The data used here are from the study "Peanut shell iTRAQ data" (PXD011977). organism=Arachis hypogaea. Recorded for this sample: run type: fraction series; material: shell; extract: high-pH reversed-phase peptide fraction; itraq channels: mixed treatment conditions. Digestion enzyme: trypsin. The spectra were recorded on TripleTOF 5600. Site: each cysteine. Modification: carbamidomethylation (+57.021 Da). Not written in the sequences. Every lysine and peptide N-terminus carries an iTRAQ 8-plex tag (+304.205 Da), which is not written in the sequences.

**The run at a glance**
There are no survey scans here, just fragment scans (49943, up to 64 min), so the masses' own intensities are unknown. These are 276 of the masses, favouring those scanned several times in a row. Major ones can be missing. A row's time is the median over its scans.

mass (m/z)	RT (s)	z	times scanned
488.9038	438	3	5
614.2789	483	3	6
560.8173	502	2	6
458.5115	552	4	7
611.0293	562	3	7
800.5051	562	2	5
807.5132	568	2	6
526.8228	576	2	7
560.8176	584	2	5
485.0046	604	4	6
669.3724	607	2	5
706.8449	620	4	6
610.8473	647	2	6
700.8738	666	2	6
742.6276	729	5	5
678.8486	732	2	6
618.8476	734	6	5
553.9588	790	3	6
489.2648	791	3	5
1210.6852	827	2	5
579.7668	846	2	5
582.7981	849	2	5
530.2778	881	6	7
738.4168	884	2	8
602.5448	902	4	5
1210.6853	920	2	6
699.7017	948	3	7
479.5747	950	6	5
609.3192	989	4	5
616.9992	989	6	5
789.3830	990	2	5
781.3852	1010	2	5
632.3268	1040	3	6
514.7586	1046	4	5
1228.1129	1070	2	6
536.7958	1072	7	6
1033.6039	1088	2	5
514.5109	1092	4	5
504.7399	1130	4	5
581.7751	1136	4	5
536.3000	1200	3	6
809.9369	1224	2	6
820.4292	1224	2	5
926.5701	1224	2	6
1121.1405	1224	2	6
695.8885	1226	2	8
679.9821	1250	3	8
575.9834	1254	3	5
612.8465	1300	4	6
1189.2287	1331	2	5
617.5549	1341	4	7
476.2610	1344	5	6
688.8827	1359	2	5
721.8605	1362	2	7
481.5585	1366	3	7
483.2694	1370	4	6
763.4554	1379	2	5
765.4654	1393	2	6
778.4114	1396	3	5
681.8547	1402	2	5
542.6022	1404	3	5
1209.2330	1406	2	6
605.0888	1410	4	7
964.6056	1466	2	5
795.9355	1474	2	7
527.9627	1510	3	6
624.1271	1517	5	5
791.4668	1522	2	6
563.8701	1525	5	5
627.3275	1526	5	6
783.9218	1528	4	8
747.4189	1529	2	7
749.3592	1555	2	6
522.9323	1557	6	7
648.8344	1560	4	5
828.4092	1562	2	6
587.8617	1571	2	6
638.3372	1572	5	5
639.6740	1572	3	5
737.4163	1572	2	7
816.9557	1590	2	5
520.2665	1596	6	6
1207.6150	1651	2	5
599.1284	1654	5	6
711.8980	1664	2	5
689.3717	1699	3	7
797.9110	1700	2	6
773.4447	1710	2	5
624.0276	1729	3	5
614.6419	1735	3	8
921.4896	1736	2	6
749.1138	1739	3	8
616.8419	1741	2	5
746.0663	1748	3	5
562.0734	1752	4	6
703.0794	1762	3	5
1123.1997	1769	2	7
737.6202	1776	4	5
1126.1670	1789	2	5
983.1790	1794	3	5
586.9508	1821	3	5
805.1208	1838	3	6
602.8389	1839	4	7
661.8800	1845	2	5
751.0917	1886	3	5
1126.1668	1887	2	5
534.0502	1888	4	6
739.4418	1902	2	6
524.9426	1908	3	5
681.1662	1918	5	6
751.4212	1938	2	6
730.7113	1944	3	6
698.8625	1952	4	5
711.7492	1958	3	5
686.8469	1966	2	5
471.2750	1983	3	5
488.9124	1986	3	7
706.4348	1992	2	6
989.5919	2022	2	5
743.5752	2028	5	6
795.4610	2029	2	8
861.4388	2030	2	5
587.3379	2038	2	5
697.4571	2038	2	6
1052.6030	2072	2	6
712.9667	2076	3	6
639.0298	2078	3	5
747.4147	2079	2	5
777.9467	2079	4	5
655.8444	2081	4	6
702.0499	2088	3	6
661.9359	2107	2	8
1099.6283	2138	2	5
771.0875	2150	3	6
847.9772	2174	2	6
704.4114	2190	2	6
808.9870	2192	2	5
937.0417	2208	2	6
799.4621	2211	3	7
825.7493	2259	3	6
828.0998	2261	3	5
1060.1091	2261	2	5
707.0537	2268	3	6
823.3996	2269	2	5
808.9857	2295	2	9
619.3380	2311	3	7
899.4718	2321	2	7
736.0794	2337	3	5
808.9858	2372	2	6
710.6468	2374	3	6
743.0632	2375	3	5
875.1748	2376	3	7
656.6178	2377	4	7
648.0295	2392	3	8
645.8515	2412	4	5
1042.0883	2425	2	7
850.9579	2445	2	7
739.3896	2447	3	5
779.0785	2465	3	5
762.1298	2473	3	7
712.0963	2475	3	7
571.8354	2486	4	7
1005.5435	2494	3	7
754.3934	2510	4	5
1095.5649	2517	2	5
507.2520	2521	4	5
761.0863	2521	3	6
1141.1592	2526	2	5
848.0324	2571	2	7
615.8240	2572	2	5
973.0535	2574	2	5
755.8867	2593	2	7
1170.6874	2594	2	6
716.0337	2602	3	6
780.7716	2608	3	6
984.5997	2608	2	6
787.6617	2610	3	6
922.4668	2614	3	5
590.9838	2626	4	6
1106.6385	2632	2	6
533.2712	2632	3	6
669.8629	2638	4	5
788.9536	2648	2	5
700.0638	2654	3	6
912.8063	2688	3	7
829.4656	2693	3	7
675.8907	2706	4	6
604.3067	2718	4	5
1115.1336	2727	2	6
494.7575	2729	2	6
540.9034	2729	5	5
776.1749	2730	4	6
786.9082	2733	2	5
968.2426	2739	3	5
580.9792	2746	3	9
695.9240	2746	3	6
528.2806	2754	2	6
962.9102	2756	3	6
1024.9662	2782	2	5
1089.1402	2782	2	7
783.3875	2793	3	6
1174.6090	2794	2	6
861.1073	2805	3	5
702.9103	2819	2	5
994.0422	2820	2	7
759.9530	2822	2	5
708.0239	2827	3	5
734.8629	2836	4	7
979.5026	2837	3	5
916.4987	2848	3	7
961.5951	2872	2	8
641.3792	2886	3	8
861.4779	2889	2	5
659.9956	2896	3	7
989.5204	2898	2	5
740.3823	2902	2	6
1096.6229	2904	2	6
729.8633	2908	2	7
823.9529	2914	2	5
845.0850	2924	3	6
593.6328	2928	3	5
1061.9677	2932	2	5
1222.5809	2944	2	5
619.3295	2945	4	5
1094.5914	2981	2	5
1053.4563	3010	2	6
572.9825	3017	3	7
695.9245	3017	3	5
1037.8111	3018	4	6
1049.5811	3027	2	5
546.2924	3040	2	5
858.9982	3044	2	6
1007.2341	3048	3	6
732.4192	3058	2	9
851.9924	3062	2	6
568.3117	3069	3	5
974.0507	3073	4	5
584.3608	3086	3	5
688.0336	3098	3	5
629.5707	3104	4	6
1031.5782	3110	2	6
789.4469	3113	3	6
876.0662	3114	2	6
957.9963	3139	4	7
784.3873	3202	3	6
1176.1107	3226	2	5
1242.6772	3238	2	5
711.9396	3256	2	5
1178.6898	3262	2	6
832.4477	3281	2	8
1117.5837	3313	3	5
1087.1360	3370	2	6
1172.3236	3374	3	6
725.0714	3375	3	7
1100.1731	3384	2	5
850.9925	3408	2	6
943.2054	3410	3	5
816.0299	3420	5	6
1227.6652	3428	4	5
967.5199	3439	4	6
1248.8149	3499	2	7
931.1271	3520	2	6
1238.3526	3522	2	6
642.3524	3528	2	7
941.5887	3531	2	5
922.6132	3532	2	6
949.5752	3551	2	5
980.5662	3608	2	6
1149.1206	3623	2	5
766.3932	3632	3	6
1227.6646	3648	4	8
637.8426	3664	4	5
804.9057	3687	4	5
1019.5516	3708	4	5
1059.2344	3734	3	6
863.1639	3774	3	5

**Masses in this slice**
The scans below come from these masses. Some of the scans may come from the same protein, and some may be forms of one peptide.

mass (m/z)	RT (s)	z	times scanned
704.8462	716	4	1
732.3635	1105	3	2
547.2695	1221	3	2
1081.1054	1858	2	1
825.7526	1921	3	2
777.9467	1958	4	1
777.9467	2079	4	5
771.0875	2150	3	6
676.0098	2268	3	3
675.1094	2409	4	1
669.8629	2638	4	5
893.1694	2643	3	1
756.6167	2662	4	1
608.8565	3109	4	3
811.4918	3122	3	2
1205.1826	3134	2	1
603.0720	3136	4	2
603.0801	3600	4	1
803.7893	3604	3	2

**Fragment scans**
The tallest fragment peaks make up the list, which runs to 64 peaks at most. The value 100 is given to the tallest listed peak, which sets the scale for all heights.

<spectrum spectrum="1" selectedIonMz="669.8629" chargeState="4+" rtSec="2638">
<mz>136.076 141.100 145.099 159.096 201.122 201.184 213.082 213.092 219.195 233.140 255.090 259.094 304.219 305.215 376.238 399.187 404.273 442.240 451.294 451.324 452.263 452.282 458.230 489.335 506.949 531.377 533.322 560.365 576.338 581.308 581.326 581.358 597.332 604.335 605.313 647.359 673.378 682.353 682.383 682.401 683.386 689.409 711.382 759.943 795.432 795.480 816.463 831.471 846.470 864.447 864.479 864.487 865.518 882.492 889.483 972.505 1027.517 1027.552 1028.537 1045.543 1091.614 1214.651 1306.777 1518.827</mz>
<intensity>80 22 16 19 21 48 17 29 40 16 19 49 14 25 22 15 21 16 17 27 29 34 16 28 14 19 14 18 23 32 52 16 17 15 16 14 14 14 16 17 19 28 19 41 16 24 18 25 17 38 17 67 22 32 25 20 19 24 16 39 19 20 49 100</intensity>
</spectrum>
Peak labels: {"y1": 451.324, "y2(2+)": 304.219, "y7(2+)": 597.332, "y8": 1306.777, "y10": 1518.827, "y10(3+)": 506.949, "y11(2+)": 816.463, "b1": 452.282, "b2": 581.326, "b3": 682.383, "b5": 882.492, "b6": 1045.543, "y12-NH3(2+)": 889.483, "b5-H2O": 864.479, "b6-H2O": 1027.552, "Imm-Y": 136.076, "whole tag": 305.215}
Peptide candidates:
* FETLSYLPDLTDEQLRK: 0.99

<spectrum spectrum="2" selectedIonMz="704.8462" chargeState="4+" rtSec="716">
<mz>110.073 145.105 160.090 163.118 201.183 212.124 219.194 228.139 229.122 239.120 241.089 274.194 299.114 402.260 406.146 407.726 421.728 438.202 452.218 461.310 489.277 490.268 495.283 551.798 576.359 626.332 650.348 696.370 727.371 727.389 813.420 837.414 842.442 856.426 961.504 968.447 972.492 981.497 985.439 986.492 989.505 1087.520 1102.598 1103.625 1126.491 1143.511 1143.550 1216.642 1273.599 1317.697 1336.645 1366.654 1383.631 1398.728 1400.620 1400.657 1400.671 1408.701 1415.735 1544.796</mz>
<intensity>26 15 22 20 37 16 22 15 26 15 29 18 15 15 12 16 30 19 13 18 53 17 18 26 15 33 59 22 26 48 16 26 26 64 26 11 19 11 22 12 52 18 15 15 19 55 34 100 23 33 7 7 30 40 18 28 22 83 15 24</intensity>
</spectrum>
Peak labels: {"y4": 489.277, "y5": 626.332, "y6": 727.389, "y7": 856.426, "y10": 1143.550, "y12": 1400.657, "b1": 461.310, "b4": 842.442, "b4(2+)": 421.728, "b5": 989.505, "b6": 1102.598, "b6(2+)": 551.798, "b7": 1216.642, "b8": 1317.697, "b10": 1544.796, "y8-NH3": 968.447, "y10-NH3": 1126.491, "y12-NH3": 1383.631, "b3-NH3": 696.370, "b5-NH3": 972.492, "b8-H2O(2+)": 650.348, "b9-H2O": 1398.728, "b16-NH3(2+)": 1087.520, "precursor(2+)": 1408.701, "Imm-H": 110.073}
Peptide candidates:
* RDHEFINTVQEGTEETHSQVR: 0.99

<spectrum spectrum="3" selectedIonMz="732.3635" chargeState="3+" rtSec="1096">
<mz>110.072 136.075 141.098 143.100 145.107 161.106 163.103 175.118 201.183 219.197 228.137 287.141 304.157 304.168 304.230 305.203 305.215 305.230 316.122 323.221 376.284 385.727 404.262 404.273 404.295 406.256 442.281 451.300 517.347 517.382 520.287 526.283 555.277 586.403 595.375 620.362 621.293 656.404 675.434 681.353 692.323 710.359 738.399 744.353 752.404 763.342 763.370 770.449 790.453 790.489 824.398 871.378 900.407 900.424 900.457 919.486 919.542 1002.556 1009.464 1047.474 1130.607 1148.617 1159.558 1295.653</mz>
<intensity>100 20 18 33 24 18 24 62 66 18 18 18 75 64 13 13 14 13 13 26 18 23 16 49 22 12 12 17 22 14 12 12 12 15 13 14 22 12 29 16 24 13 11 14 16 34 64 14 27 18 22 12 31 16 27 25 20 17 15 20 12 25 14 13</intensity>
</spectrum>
Peak labels: {"y1": 175.118, "y2": 304.157, "y5": 621.293, "y6": 692.323, "y7": 763.370, "y8": 900.424, "y9": 1047.474, "b4": 675.434, "b5": 790.453, "b6": 919.486, "b8": 1148.617, "b9": 1295.653, "b11(2+)": 752.404, "b7-H2O": 1002.556, "b8-H2O": 1130.607, "a1": 376.284, "Imm-H": 110.072, "whole tag": 305.215}
Peptide candidates:
* VLSADETQFHAATTDER: 0.99

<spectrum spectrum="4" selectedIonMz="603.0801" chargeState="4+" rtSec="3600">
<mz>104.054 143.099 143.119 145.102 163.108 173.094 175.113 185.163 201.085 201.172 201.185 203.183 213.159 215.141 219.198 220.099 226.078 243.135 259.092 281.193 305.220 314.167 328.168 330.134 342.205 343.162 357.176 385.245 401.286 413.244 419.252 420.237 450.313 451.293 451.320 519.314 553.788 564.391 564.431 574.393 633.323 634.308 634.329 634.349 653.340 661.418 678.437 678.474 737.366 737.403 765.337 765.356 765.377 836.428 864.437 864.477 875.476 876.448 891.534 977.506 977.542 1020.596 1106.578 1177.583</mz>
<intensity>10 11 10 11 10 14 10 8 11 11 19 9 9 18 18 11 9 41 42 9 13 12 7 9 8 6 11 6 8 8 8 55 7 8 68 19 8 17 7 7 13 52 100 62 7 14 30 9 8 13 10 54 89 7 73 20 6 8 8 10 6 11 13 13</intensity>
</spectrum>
Peak labels: {"y1": 451.320, "y3": 678.437, "y6": 1020.596, "b1": 420.237, "b2": 519.314, "b3": 634.329, "b4": 765.377, "b5": 864.437, "b6": 977.542, "b7": 1106.578, "y3-NH3": 661.418, "internal ENV": 343.162, "internal IEN": 357.176, "Imm-M": 104.054}
Peptide candidates:
* DVDMVIEAVIENVNLK: 0.99

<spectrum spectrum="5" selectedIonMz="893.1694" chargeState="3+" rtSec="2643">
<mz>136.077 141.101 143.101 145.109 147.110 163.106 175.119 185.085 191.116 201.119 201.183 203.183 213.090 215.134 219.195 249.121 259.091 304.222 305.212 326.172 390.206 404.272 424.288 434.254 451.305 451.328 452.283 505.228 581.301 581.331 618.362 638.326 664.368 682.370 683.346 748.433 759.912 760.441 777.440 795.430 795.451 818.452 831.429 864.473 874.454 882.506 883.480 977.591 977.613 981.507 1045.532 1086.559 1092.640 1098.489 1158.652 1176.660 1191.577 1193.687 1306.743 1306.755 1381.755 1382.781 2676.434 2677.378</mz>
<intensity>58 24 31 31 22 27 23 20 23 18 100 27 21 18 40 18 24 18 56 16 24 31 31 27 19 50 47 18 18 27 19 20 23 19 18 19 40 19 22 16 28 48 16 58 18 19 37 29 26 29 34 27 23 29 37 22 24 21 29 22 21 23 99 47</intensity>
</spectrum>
Peak labels: {"y1": 451.328, "y5": 977.613, "y6": 1092.640, "y7": 1193.687, "y8": 1306.755, "y10(2+)": 759.912, "b1": 452.283, "b2": 581.331, "b3": 682.370, "b4": 795.451, "b5": 882.506, "b6": 1045.532, "b7": 1158.652, "y7-NH3": 1176.660, "b3-H2O": 664.368, "b4-H2O": 777.440, "b5-H2O": 864.473, "a1": 424.288, "internal LPD": 326.172, "Imm-Y": 136.077, "whole tag": 305.212}
Peptide candidates:
* FETLSYLPDLTDEQLRK via the M+1 peak: 0.99

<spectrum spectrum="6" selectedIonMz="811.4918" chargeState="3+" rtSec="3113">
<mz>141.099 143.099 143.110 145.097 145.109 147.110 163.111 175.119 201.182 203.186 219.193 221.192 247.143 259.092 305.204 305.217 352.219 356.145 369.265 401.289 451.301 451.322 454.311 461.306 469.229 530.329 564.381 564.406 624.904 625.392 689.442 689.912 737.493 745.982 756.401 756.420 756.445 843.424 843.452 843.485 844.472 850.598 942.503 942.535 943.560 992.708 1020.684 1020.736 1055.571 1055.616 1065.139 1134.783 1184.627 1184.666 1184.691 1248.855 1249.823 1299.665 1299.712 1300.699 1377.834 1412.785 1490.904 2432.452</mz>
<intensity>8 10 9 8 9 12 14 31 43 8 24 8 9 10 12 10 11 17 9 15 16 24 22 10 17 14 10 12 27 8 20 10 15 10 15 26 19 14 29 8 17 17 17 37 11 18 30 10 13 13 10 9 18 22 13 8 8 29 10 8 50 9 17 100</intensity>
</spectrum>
Peak labels: {"y1": 175.119, "y3": 401.289, "y4": 530.329, "y6": 756.420, "y7": 843.452, "y8": 942.535, "y9": 1055.616, "y10": 1184.666, "y11": 1299.665, "y12": 1412.785, "b1(2+)": 369.265, "b2": 850.598, "b3(2+)": 454.311, "b4": 1020.684, "b6(2+)": 624.904, "b7": 1377.834, "b7(2+)": 689.442, "b8(2+)": 745.982, "b12-NH3(2+)": 943.560, "a4": 992.708, "precursor": 2432.452, "internal PEE": 356.145, "internal PEEL": 469.229}
Peptide candidates:
* KLGLIDEIVSPEELLR: 0.99

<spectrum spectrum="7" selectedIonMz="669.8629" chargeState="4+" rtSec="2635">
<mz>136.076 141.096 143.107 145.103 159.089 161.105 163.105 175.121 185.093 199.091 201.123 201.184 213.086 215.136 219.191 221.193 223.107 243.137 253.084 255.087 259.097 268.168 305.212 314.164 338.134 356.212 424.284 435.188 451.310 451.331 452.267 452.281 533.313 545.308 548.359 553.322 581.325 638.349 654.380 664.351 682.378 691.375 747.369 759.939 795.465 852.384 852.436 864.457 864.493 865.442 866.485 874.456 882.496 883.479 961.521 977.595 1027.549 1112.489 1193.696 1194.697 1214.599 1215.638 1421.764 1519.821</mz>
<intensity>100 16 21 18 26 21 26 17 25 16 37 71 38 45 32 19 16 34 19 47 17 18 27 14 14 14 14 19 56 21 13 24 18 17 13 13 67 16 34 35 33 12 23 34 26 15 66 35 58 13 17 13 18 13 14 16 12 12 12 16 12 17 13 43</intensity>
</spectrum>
The same precursor as scan 1 and at about the same time. Recurring here: that scan's b1, b2, b3 and b5.
Peak labels: {"y1": 451.310, "y5": 977.595, "y7": 1193.696, "y9": 1421.764, "y10(2+)": 759.939, "b1": 452.281, "b2": 581.325, "b3": 682.378, "b4": 795.465, "b5": 882.496, "b3-H2O": 664.351, "b5-H2O": 864.493, "b6-H2O": 1027.549, "a1": 424.284, "a2": 553.322, "a3": 654.380, "Imm-Y": 136.076, "whole tag": 305.212, "y7 13C": 1194.697}
Peptide candidates:
* FETLSYLPDLTDEQLRK: 0.99

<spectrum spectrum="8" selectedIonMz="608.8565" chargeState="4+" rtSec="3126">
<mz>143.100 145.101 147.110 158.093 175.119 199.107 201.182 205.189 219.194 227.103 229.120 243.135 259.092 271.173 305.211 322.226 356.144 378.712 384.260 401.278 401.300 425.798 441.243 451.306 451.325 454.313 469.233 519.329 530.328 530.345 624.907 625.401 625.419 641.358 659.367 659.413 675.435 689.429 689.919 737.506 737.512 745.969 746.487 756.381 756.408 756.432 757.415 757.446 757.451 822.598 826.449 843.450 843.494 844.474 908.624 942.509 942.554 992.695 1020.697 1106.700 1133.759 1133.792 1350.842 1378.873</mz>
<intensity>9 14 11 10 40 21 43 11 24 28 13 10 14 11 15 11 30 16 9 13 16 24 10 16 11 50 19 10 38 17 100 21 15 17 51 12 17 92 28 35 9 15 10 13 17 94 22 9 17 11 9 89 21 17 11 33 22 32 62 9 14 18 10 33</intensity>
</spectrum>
The same neutral mass as scan 6, in a different charge state and at about the same time. Recurring here: scan 6's b4, b6(2+), b7(2+), b8(2+), y1, y4, y6 and y7.
Peak labels: {"y1": 175.119, "y3": 401.278, "y4": 530.328, "y5": 659.367, "y6": 756.432, "y6(2+)": 378.712, "y7": 843.450, "y8": 942.509, "b1": 737.512, "b2(2+)": 425.798, "b3(2+)": 454.313, "b4": 1020.697, "b5": 1133.792, "b6(2+)": 624.907, "b7(2+)": 689.429, "b8(2+)": 745.969, "y1-NH3": 158.093, "y2-NH3": 271.173, "y3-NH3": 384.260, "y5-H2O": 641.358, "a2": 822.598, "internal PE-CO": 199.107, "internal PE": 227.103, "internal EI": 243.135, "internal EE": 259.092, "internal PEE": 356.144, "whole tag": 305.211}
Peptide candidates:
* KLGLIDEIVSPEELLR: 0.99

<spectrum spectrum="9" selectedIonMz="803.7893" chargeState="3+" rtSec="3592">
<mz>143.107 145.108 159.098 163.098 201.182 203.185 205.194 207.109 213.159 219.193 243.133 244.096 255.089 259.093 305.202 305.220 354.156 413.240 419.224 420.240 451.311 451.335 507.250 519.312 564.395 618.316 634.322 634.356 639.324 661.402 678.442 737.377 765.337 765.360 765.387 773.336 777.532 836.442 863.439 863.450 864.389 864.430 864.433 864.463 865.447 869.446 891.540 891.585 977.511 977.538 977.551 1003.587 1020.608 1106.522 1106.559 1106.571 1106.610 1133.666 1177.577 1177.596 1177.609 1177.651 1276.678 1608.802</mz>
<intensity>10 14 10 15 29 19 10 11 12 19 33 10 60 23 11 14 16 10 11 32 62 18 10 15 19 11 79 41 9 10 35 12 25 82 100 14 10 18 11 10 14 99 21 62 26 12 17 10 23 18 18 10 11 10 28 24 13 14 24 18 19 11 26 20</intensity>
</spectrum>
Same neutral mass as scan 4, in a different charge state and at about the same time. The peaks in common include that scan's b2, b4, b5, b6, b7, y1, y3 and y6.
Peak labels: {"y1": 451.311, "y2": 564.395, "y3": 678.442, "y5": 891.540, "y6": 1020.608, "y7": 1133.666, "b1": 420.240, "b2": 519.312, "b4": 765.387, "b5": 864.433, "b6": 977.538, "b7": 1106.571, "b8": 1177.609, "b9": 1276.678, "y6-NH3": 1003.587, "a4": 737.377, "internal VIEA": 413.240}
Peptide candidates:
* DVDMVIEAVIENVNLK: 0.99

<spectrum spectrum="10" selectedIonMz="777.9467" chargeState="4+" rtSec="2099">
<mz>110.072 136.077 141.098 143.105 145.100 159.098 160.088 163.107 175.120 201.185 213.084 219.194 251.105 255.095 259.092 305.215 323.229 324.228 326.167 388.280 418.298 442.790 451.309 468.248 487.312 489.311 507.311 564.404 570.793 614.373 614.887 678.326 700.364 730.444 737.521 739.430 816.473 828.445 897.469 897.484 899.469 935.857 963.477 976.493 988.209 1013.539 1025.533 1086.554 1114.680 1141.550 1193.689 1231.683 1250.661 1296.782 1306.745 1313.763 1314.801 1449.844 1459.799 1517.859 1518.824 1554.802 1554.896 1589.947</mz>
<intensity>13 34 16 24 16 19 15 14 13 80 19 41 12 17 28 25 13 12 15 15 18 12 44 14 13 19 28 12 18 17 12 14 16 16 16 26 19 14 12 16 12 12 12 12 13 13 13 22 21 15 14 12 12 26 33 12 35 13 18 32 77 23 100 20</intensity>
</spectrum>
Against scan 1, the neutral mass is about 432.34 Da heavier. Recurring here: scan 1's y10 and y11(2+). Moved by the same mass: that scan's b5 to 1314.801 (b6 here).
Peak labels: {"y1": 451.309, "y5(2+)": 489.311, "y7": 1193.689, "y8": 1306.745, "y10": 1518.824, "y11(2+)": 816.473, "b1": 737.521, "b2(2+)": 442.790, "b3(2+)": 507.311, "b4": 1114.680, "b5(2+)": 614.373, "b6": 1314.801, "b7(2+)": 739.430, "b6-H2O": 1296.782, "precursor(2+)": 1554.896, "Imm-Y": 136.077, "whole tag": 305.215}
Peptide candidates:
* KFETLSYLPDLTDEQLRK: 0.98

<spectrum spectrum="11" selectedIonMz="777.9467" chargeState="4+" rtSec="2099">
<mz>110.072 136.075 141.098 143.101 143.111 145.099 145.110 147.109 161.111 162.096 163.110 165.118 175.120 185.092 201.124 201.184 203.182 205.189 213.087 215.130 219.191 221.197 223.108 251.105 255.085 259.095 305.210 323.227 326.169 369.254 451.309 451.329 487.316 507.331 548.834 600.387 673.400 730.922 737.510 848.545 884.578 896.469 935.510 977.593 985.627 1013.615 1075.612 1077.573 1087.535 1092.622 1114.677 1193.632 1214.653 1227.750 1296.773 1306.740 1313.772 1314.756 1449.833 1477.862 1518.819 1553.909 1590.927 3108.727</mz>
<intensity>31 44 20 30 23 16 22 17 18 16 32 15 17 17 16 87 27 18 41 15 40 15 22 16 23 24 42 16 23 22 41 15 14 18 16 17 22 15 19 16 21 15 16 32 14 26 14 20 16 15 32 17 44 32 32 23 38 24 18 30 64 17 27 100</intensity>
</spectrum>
Same precursor as scan 10 and at about the same time. Recurring here: that scan's b1, b4, y1, y8 and y10.
Peak labels: {"y1": 451.309, "y4": 848.545, "y5": 977.593, "y6": 1092.622, "y8": 1306.740, "y10": 1518.819, "b1": 737.510, "b1(2+)": 369.254, "b2": 884.578, "b3": 1013.615, "b4": 1114.677, "b5": 1227.750, "b6": 1314.756, "b7": 1477.862, "b8": 1590.927, "y6-NH3": 1075.612, "b4-H2O(2+)": 548.834, "b6-H2O": 1296.773, "b7-NH3(2+)": 730.922, "a3": 985.627, "internal LPD": 326.169, "Imm-Y": 136.075, "whole tag": 305.210}
Peptide candidates:
* KFETLSYLPDLTDEQLRK: 0.99

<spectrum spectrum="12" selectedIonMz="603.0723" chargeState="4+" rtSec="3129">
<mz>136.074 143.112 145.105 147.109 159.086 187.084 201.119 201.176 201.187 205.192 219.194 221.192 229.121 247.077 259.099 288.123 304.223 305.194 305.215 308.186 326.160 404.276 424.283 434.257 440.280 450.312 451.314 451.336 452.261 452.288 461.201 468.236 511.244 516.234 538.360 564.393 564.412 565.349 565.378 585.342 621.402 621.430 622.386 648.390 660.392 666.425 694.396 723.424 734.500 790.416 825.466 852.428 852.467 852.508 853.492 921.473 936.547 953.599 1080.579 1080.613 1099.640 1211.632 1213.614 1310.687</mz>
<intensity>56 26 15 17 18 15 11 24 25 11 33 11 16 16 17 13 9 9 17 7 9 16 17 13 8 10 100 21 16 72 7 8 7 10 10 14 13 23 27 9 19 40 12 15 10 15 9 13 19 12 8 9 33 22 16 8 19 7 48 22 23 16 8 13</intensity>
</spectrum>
Peak labels: {"y1": 451.314, "y2": 564.393, "y6": 936.547, "y7": 1099.640, "b1": 452.288, "b3": 666.425, "b4": 723.424, "b5": 852.467, "b7": 1080.579, "b8": 1211.632, "b9": 1310.687, "b3-H2O": 648.390, "a1": 424.283, "Imm-Y": 136.074}
Peptide candidates:
* FITGELDMVYTSPSIK: 0.99

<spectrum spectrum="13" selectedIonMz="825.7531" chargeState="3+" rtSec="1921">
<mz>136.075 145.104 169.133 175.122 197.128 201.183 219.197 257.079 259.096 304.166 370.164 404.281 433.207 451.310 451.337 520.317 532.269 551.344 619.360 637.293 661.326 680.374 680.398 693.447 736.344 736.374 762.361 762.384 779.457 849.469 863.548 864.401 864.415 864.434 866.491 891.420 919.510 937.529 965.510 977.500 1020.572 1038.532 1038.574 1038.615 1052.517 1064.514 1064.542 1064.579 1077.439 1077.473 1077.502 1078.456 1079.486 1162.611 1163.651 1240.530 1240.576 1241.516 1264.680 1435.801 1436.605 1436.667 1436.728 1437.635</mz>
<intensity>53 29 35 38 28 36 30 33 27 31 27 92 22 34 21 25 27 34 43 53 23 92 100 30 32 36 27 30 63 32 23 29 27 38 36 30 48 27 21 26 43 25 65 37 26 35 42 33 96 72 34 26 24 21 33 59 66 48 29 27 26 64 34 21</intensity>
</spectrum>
Peak labels: {"y1": 175.122, "y2": 304.166, "y3": 433.207, "y4": 532.269, "y5": 661.326, "y6": 762.361, "y7": 891.420, "y9": 1077.473, "y10": 1240.530, "y12": 1436.667, "b1": 404.281, "b2": 551.344, "b3": 680.398, "b4": 779.457, "b5": 866.491, "b6": 937.529, "b7": 1038.574, "b6-H2O": 919.510, "b7-H2O": 1020.572, "Imm-Y": 136.075}
Peptide candidates:
* VFEVSATPVYGEETEVEER via the M+1 peak: 0.99

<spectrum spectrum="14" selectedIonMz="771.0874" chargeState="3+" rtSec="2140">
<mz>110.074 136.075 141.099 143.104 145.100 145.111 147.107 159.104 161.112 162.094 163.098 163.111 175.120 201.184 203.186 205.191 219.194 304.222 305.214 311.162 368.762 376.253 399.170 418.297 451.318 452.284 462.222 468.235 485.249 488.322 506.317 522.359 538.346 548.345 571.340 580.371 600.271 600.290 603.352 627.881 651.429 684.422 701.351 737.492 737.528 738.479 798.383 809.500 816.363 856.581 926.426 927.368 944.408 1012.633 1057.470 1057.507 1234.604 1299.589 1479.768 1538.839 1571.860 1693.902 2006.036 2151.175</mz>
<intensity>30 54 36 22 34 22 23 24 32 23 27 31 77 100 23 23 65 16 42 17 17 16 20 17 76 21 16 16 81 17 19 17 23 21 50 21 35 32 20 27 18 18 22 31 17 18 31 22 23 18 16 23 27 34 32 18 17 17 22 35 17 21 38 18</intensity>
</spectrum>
Peak labels: {"y1": 175.120, "y3": 485.249, "y4": 600.271, "y6": 816.363, "y7": 944.408, "y8": 1057.507, "y10": 1299.589, "b3": 1012.633, "b4(2+)": 571.340, "b5(2+)": 627.881, "b6(2+)": 684.422, "y7-NH3": 927.368, "a2": 856.581, "Imm-Y": 136.075}
Peptide candidates:
* KFQELLQTDDFYR: 0.99

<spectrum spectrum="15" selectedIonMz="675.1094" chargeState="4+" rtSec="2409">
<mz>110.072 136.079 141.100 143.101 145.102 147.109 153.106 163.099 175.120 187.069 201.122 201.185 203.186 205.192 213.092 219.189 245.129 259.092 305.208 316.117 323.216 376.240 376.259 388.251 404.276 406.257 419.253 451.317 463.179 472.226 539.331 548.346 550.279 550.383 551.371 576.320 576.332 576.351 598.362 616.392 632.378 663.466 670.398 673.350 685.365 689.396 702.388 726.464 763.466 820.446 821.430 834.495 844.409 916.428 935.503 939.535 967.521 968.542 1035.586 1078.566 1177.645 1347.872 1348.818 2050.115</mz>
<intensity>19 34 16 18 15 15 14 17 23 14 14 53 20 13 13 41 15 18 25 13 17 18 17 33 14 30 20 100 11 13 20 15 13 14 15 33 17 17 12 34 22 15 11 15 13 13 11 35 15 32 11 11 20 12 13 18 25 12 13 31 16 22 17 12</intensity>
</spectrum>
Peak labels: {"y1": 451.317, "y2": 550.383, "y3": 663.466, "y7": 1035.586, "b1": 406.257, "b3": 616.392, "b4": 763.466, "b5": 834.495, "b7": 1078.566, "b8": 1177.645, "y4-NH3(2+)": 388.251, "internal FAED": 463.179, "whole tag": 305.208}
Peptide candidates:
* TPIFAEDVLGGEEGEGELVK: 0.99

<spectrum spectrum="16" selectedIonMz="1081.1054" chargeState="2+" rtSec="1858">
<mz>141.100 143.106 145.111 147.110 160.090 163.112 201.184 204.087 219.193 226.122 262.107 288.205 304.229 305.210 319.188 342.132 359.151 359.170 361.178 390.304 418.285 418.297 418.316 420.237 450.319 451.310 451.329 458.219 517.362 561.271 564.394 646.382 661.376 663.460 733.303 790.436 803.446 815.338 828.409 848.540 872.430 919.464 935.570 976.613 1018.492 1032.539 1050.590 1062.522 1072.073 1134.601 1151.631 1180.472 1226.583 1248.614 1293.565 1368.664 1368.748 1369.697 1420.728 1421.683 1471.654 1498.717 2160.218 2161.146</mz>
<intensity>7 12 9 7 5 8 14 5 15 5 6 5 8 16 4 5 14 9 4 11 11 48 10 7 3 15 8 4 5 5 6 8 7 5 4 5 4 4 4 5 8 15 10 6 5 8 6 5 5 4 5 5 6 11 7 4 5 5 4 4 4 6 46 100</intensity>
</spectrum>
Peak labels: {"y1": 451.310, "y2": 564.394, "y3": 663.460, "y5": 848.540, "y6": 935.570, "y7": 1050.590, "y8": 1151.631, "y13(2+)": 872.430, "b1": 418.297, "b3": 646.382, "b8": 1226.583, "y8-NH3": 1134.601, "y11-NH3": 1498.717, "a1": 390.304, "precursor-H2O(2+)": 1072.073, "precursor": 2161.146, "whole tag": 305.210}
Peptide candidates:
* LPMFGCTDSGQVIK: 0.99

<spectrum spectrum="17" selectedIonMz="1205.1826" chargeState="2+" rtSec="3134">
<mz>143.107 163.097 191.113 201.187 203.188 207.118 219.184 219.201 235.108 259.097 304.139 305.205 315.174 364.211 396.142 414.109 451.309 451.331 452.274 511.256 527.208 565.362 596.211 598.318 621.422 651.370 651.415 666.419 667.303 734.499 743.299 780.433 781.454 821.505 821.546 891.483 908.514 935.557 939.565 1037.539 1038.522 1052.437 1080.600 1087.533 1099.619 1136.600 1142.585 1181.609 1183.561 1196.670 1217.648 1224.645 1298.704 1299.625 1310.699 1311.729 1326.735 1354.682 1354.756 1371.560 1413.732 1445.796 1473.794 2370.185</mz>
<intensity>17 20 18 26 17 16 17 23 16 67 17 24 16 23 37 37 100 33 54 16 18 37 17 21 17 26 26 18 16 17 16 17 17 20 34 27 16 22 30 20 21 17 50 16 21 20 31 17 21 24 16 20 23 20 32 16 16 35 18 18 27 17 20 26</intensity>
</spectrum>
The same neutral mass as scan 12, in a different charge state and at about the same time. Recurring here: that scan's b3, b7, b9, y1 and y7.
Peak labels: {"y1": 451.309, "y7": 1099.619, "b1": 452.274, "b2": 565.362, "b3": 666.419, "b7": 1080.600, "b9": 1310.699, "y9-H2O": 1311.729, "precursor-NH3(2+)": 1196.670}
Peptide candidates:
* FITGELDMVYTSPSIK: 0.90

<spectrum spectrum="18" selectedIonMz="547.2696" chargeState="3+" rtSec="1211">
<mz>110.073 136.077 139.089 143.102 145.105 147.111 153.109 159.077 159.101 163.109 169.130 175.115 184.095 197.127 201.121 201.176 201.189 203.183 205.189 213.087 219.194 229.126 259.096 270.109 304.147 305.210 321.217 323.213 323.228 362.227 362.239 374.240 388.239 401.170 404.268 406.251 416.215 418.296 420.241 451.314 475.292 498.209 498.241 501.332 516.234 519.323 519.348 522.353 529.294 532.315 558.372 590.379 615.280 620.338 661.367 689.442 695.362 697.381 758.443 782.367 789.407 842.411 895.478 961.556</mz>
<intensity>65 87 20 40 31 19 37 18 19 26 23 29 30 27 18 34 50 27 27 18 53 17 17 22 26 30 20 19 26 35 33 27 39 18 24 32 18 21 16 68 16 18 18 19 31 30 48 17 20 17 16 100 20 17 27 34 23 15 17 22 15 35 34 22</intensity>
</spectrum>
Peak labels: {"y4": 615.280, "y7": 842.411, "b4": 697.381, "Imm-Y": 136.077, "whole tag": 305.210}
Peptide candidates:
* STGFTGGLNYYR: 0.90

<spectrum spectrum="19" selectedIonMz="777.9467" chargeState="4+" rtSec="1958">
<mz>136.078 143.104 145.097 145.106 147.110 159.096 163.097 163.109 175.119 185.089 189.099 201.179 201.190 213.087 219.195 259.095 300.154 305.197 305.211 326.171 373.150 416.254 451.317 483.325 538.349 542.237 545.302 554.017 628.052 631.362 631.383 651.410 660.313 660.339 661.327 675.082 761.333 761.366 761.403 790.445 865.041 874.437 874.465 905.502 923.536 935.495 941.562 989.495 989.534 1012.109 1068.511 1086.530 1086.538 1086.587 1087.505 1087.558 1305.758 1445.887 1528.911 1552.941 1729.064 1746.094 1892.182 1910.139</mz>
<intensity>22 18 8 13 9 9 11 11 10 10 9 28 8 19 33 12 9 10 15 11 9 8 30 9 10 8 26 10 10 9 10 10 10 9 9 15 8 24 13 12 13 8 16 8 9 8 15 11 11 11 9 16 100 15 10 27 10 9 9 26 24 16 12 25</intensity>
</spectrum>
Peak labels: {"y1": 175.119, "y3": 416.254, "y4": 545.302, "y5": 660.339, "y6": 761.366, "y7": 874.465, "y8": 989.495, "y9": 1086.538, "b6(3+)": 554.017, "b8": 1910.139, "b9(2+)": 1012.109, "b9(3+)": 675.082, "y9-H2O": 1068.511, "b7-H2O": 1729.064, "b7-H2O(2+)": 865.041, "internal LPD": 326.171, "Imm-Y": 136.078, "whole tag": 305.211}
Peptide candidates:
* KKFETLSYLPDLTDEQLR: 0.99

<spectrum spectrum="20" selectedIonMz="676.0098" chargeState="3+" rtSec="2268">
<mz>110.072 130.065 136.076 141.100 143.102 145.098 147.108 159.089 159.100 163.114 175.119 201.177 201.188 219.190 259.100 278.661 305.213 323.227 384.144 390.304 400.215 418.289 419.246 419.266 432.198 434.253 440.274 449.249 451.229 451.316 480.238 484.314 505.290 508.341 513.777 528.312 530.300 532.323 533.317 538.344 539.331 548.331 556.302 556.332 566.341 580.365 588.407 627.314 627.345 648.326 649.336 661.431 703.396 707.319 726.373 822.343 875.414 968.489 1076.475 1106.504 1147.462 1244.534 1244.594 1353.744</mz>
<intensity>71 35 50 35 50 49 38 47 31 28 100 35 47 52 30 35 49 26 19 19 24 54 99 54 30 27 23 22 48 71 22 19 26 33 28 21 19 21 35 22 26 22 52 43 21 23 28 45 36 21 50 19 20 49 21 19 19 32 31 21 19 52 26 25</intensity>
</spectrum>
Peak labels: {"y1": 175.119, "y3": 451.229, "y8": 1076.475, "y10": 1244.534, "b2(2+)": 278.661, "b5(2+)": 440.274, "a2": 528.312, "Imm-H": 110.072, "whole tag": 305.213}
Peptide candidates:
* NHILPAFESFDFER: 0.65

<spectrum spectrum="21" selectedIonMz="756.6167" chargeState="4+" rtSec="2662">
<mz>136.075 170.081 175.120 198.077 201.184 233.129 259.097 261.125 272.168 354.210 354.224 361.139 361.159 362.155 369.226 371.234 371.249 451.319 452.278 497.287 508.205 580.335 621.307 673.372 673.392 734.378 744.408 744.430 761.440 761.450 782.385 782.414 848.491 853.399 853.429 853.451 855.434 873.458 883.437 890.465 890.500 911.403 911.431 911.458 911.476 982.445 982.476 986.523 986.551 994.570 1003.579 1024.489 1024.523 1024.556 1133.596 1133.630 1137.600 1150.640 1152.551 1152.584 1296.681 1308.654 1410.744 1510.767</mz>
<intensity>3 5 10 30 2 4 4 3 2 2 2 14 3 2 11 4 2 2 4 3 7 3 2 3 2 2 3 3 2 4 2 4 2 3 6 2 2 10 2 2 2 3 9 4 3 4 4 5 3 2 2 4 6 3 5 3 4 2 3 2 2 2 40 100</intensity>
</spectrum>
Peak labels: {"y1": 175.120, "y2": 272.168, "y3": 369.226, "y4": 497.287, "y8": 853.429, "y9": 982.476, "y11": 1152.584, "b1": 452.278, "b2": 580.335, "b4": 782.385, "b5": 911.431, "b6": 1024.523, "b7": 1137.600}
Peptide candidates:
* FQSDELLLDDDEFGLEGGNQQPPR: 0.99

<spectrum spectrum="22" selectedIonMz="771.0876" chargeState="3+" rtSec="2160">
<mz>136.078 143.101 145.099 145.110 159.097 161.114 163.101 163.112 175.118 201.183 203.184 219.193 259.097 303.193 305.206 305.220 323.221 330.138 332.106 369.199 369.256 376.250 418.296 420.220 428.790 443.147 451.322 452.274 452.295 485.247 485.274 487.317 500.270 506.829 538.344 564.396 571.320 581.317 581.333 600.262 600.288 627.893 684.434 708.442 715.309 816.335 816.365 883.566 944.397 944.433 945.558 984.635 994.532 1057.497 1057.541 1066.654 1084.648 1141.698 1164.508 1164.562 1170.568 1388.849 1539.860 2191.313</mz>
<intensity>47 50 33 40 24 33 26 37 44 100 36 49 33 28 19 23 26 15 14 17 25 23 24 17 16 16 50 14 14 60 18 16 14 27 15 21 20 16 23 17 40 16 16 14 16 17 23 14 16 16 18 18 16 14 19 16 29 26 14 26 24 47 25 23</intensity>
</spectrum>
Same precursor as scan 14 and at about the same time. Shared peaks include that scan's b5(2+), b6(2+), y1, y3, y6, y7 and y8.
Peak labels: {"y1": 175.118, "y3": 485.247, "y4": 600.288, "y5": 715.309, "y6": 816.365, "y7": 944.397, "y8": 1057.497, "y9": 1170.568, "b1(2+)": 369.256, "b3(2+)": 506.829, "b4": 1141.698, "b5(2+)": 627.893, "b6(2+)": 684.434, "a3": 984.635, "Imm-Y": 136.078}
Peptide candidates:
* KFQELLQTDDFYR: 0.99

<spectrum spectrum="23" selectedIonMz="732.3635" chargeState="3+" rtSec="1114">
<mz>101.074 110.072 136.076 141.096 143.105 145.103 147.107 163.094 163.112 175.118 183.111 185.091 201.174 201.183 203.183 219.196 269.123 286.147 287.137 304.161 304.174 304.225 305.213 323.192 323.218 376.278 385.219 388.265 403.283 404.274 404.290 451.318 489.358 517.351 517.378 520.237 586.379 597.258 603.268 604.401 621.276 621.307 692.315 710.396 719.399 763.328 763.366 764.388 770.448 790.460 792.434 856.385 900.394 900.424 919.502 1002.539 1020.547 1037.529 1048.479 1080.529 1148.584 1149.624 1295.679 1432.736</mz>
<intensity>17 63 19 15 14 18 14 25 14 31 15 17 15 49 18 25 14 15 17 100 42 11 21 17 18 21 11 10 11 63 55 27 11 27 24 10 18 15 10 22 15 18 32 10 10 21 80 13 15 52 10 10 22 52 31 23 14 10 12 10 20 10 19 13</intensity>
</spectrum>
The same precursor as scan 3 and at about the same time. Shared peaks include scan 3's b5, b6, b9, y1, y2, y6, y7 and y8.
Peak labels: {"y1": 175.118, "y2": 304.161, "y4": 520.237, "y5": 621.276, "y6": 692.315, "y7": 763.366, "y8": 900.424, "b1": 404.274, "b3": 604.401, "b5": 790.460, "b6": 919.502, "b7": 1020.547, "b9": 1295.679, "b10": 1432.736, "y2-H2O": 286.147, "y2-NH3": 287.137, "y5-H2O": 603.268, "b3-H2O": 586.379, "b7-H2O": 1002.539, "Imm-H": 110.072, "whole tag": 305.213}
Peptide candidates:
* VLSADETQFHAATTDER: 0.99

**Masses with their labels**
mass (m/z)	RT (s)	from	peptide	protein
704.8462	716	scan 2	RDHEFINTVQEGTEETHSQVR	ATP-dependent RNA helicase (A0A445C1K7)
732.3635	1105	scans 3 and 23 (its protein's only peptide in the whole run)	VLSADETQFHAATTDER	K Homology domain-containing protein (A0A444ZHP8) (rests on one peptide)
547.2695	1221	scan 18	STGFTGGLNYYR	a variant or close relative of soluble epoxide hydrolase (A0A444YJP7)
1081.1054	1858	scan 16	LPMFGCTDSGQVIK	rbcS
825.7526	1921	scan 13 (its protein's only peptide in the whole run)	VFEVSATPVYGEETEVEER via the M+1 peak	Calycin-like protein (A0A445BNL5) (rests on one peptide)
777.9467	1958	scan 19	KKFETLSYLPDLTDEQLR	rbcS
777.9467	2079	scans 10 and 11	KFETLSYLPDLTDEQLRK	rbcS
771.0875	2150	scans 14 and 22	KFQELLQTDDFYR	ER membrane protein complex subunit 10 (A0A444ZQW5)
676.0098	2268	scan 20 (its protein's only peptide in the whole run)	NHILPAFESFDFER (uncertain)	Calycin-like protein (A0A445BNL5), if the peptide is right (rests on one peptide)
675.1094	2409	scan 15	TPIFAEDVLGGEEGEGELVK	ER membrane protein complex subunit 10 (A0A444ZQW5)
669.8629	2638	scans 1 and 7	FETLSYLPDLTDEQLRK	rbcS
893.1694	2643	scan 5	FETLSYLPDLTDEQLRK via the M+1 peak	rbcS
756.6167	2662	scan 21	FQSDELLLDDDEFGLEGGNQQPPR	ER membrane protein complex subunit 10 (A0A444ZQW5)
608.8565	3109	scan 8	KLGLIDEIVSPEELLR	Uncharacterized protein (A0A445D2J9)
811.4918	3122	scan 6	KLGLIDEIVSPEELLR	Uncharacterized protein (A0A445D2J9)
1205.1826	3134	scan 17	FITGELDMVYTSPSIK	soluble epoxide hydrolase (A0A444YJP7)
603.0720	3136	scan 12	FITGELDMVYTSPSIK	soluble epoxide hydrolase (A0A444YJP7)
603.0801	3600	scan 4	DVDMVIEAVIENVNLK	Uncharacterized protein (A0A445D2J9)
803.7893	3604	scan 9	DVDMVIEAVIENVNLK	Uncharacterized protein (A0A445D2J9)

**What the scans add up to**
- Scans 1, 5, 7, 10, 11, 16 and 19: 4 peptides of Ribulose bisphosphate carboxylase small subunit (rbcS, A0A075M506). These scans cover residues 61-79 and 123-136 of its 160 residues.
- Scans 4, 6, 8 and 9: 2 peptides of Uncharacterized protein (Ahy_A05g023187, A0A445D2J9). These scans cover residues 183-198 and 394-409 of its 731 residues.
- Scans 12, 17 and 18: 2 peptides of soluble epoxide hydrolase (Ahy_B06g081002, A0A444YJP7) or of its close relatives.
- Scans 14, 15, 21 and 22: 3 peptides of ER membrane protein complex subunit 10 (Ahy_B04g073637, A0A444ZQW5). These scans cover residues 19-42, 119-131 and 214-233 of its 296 residues.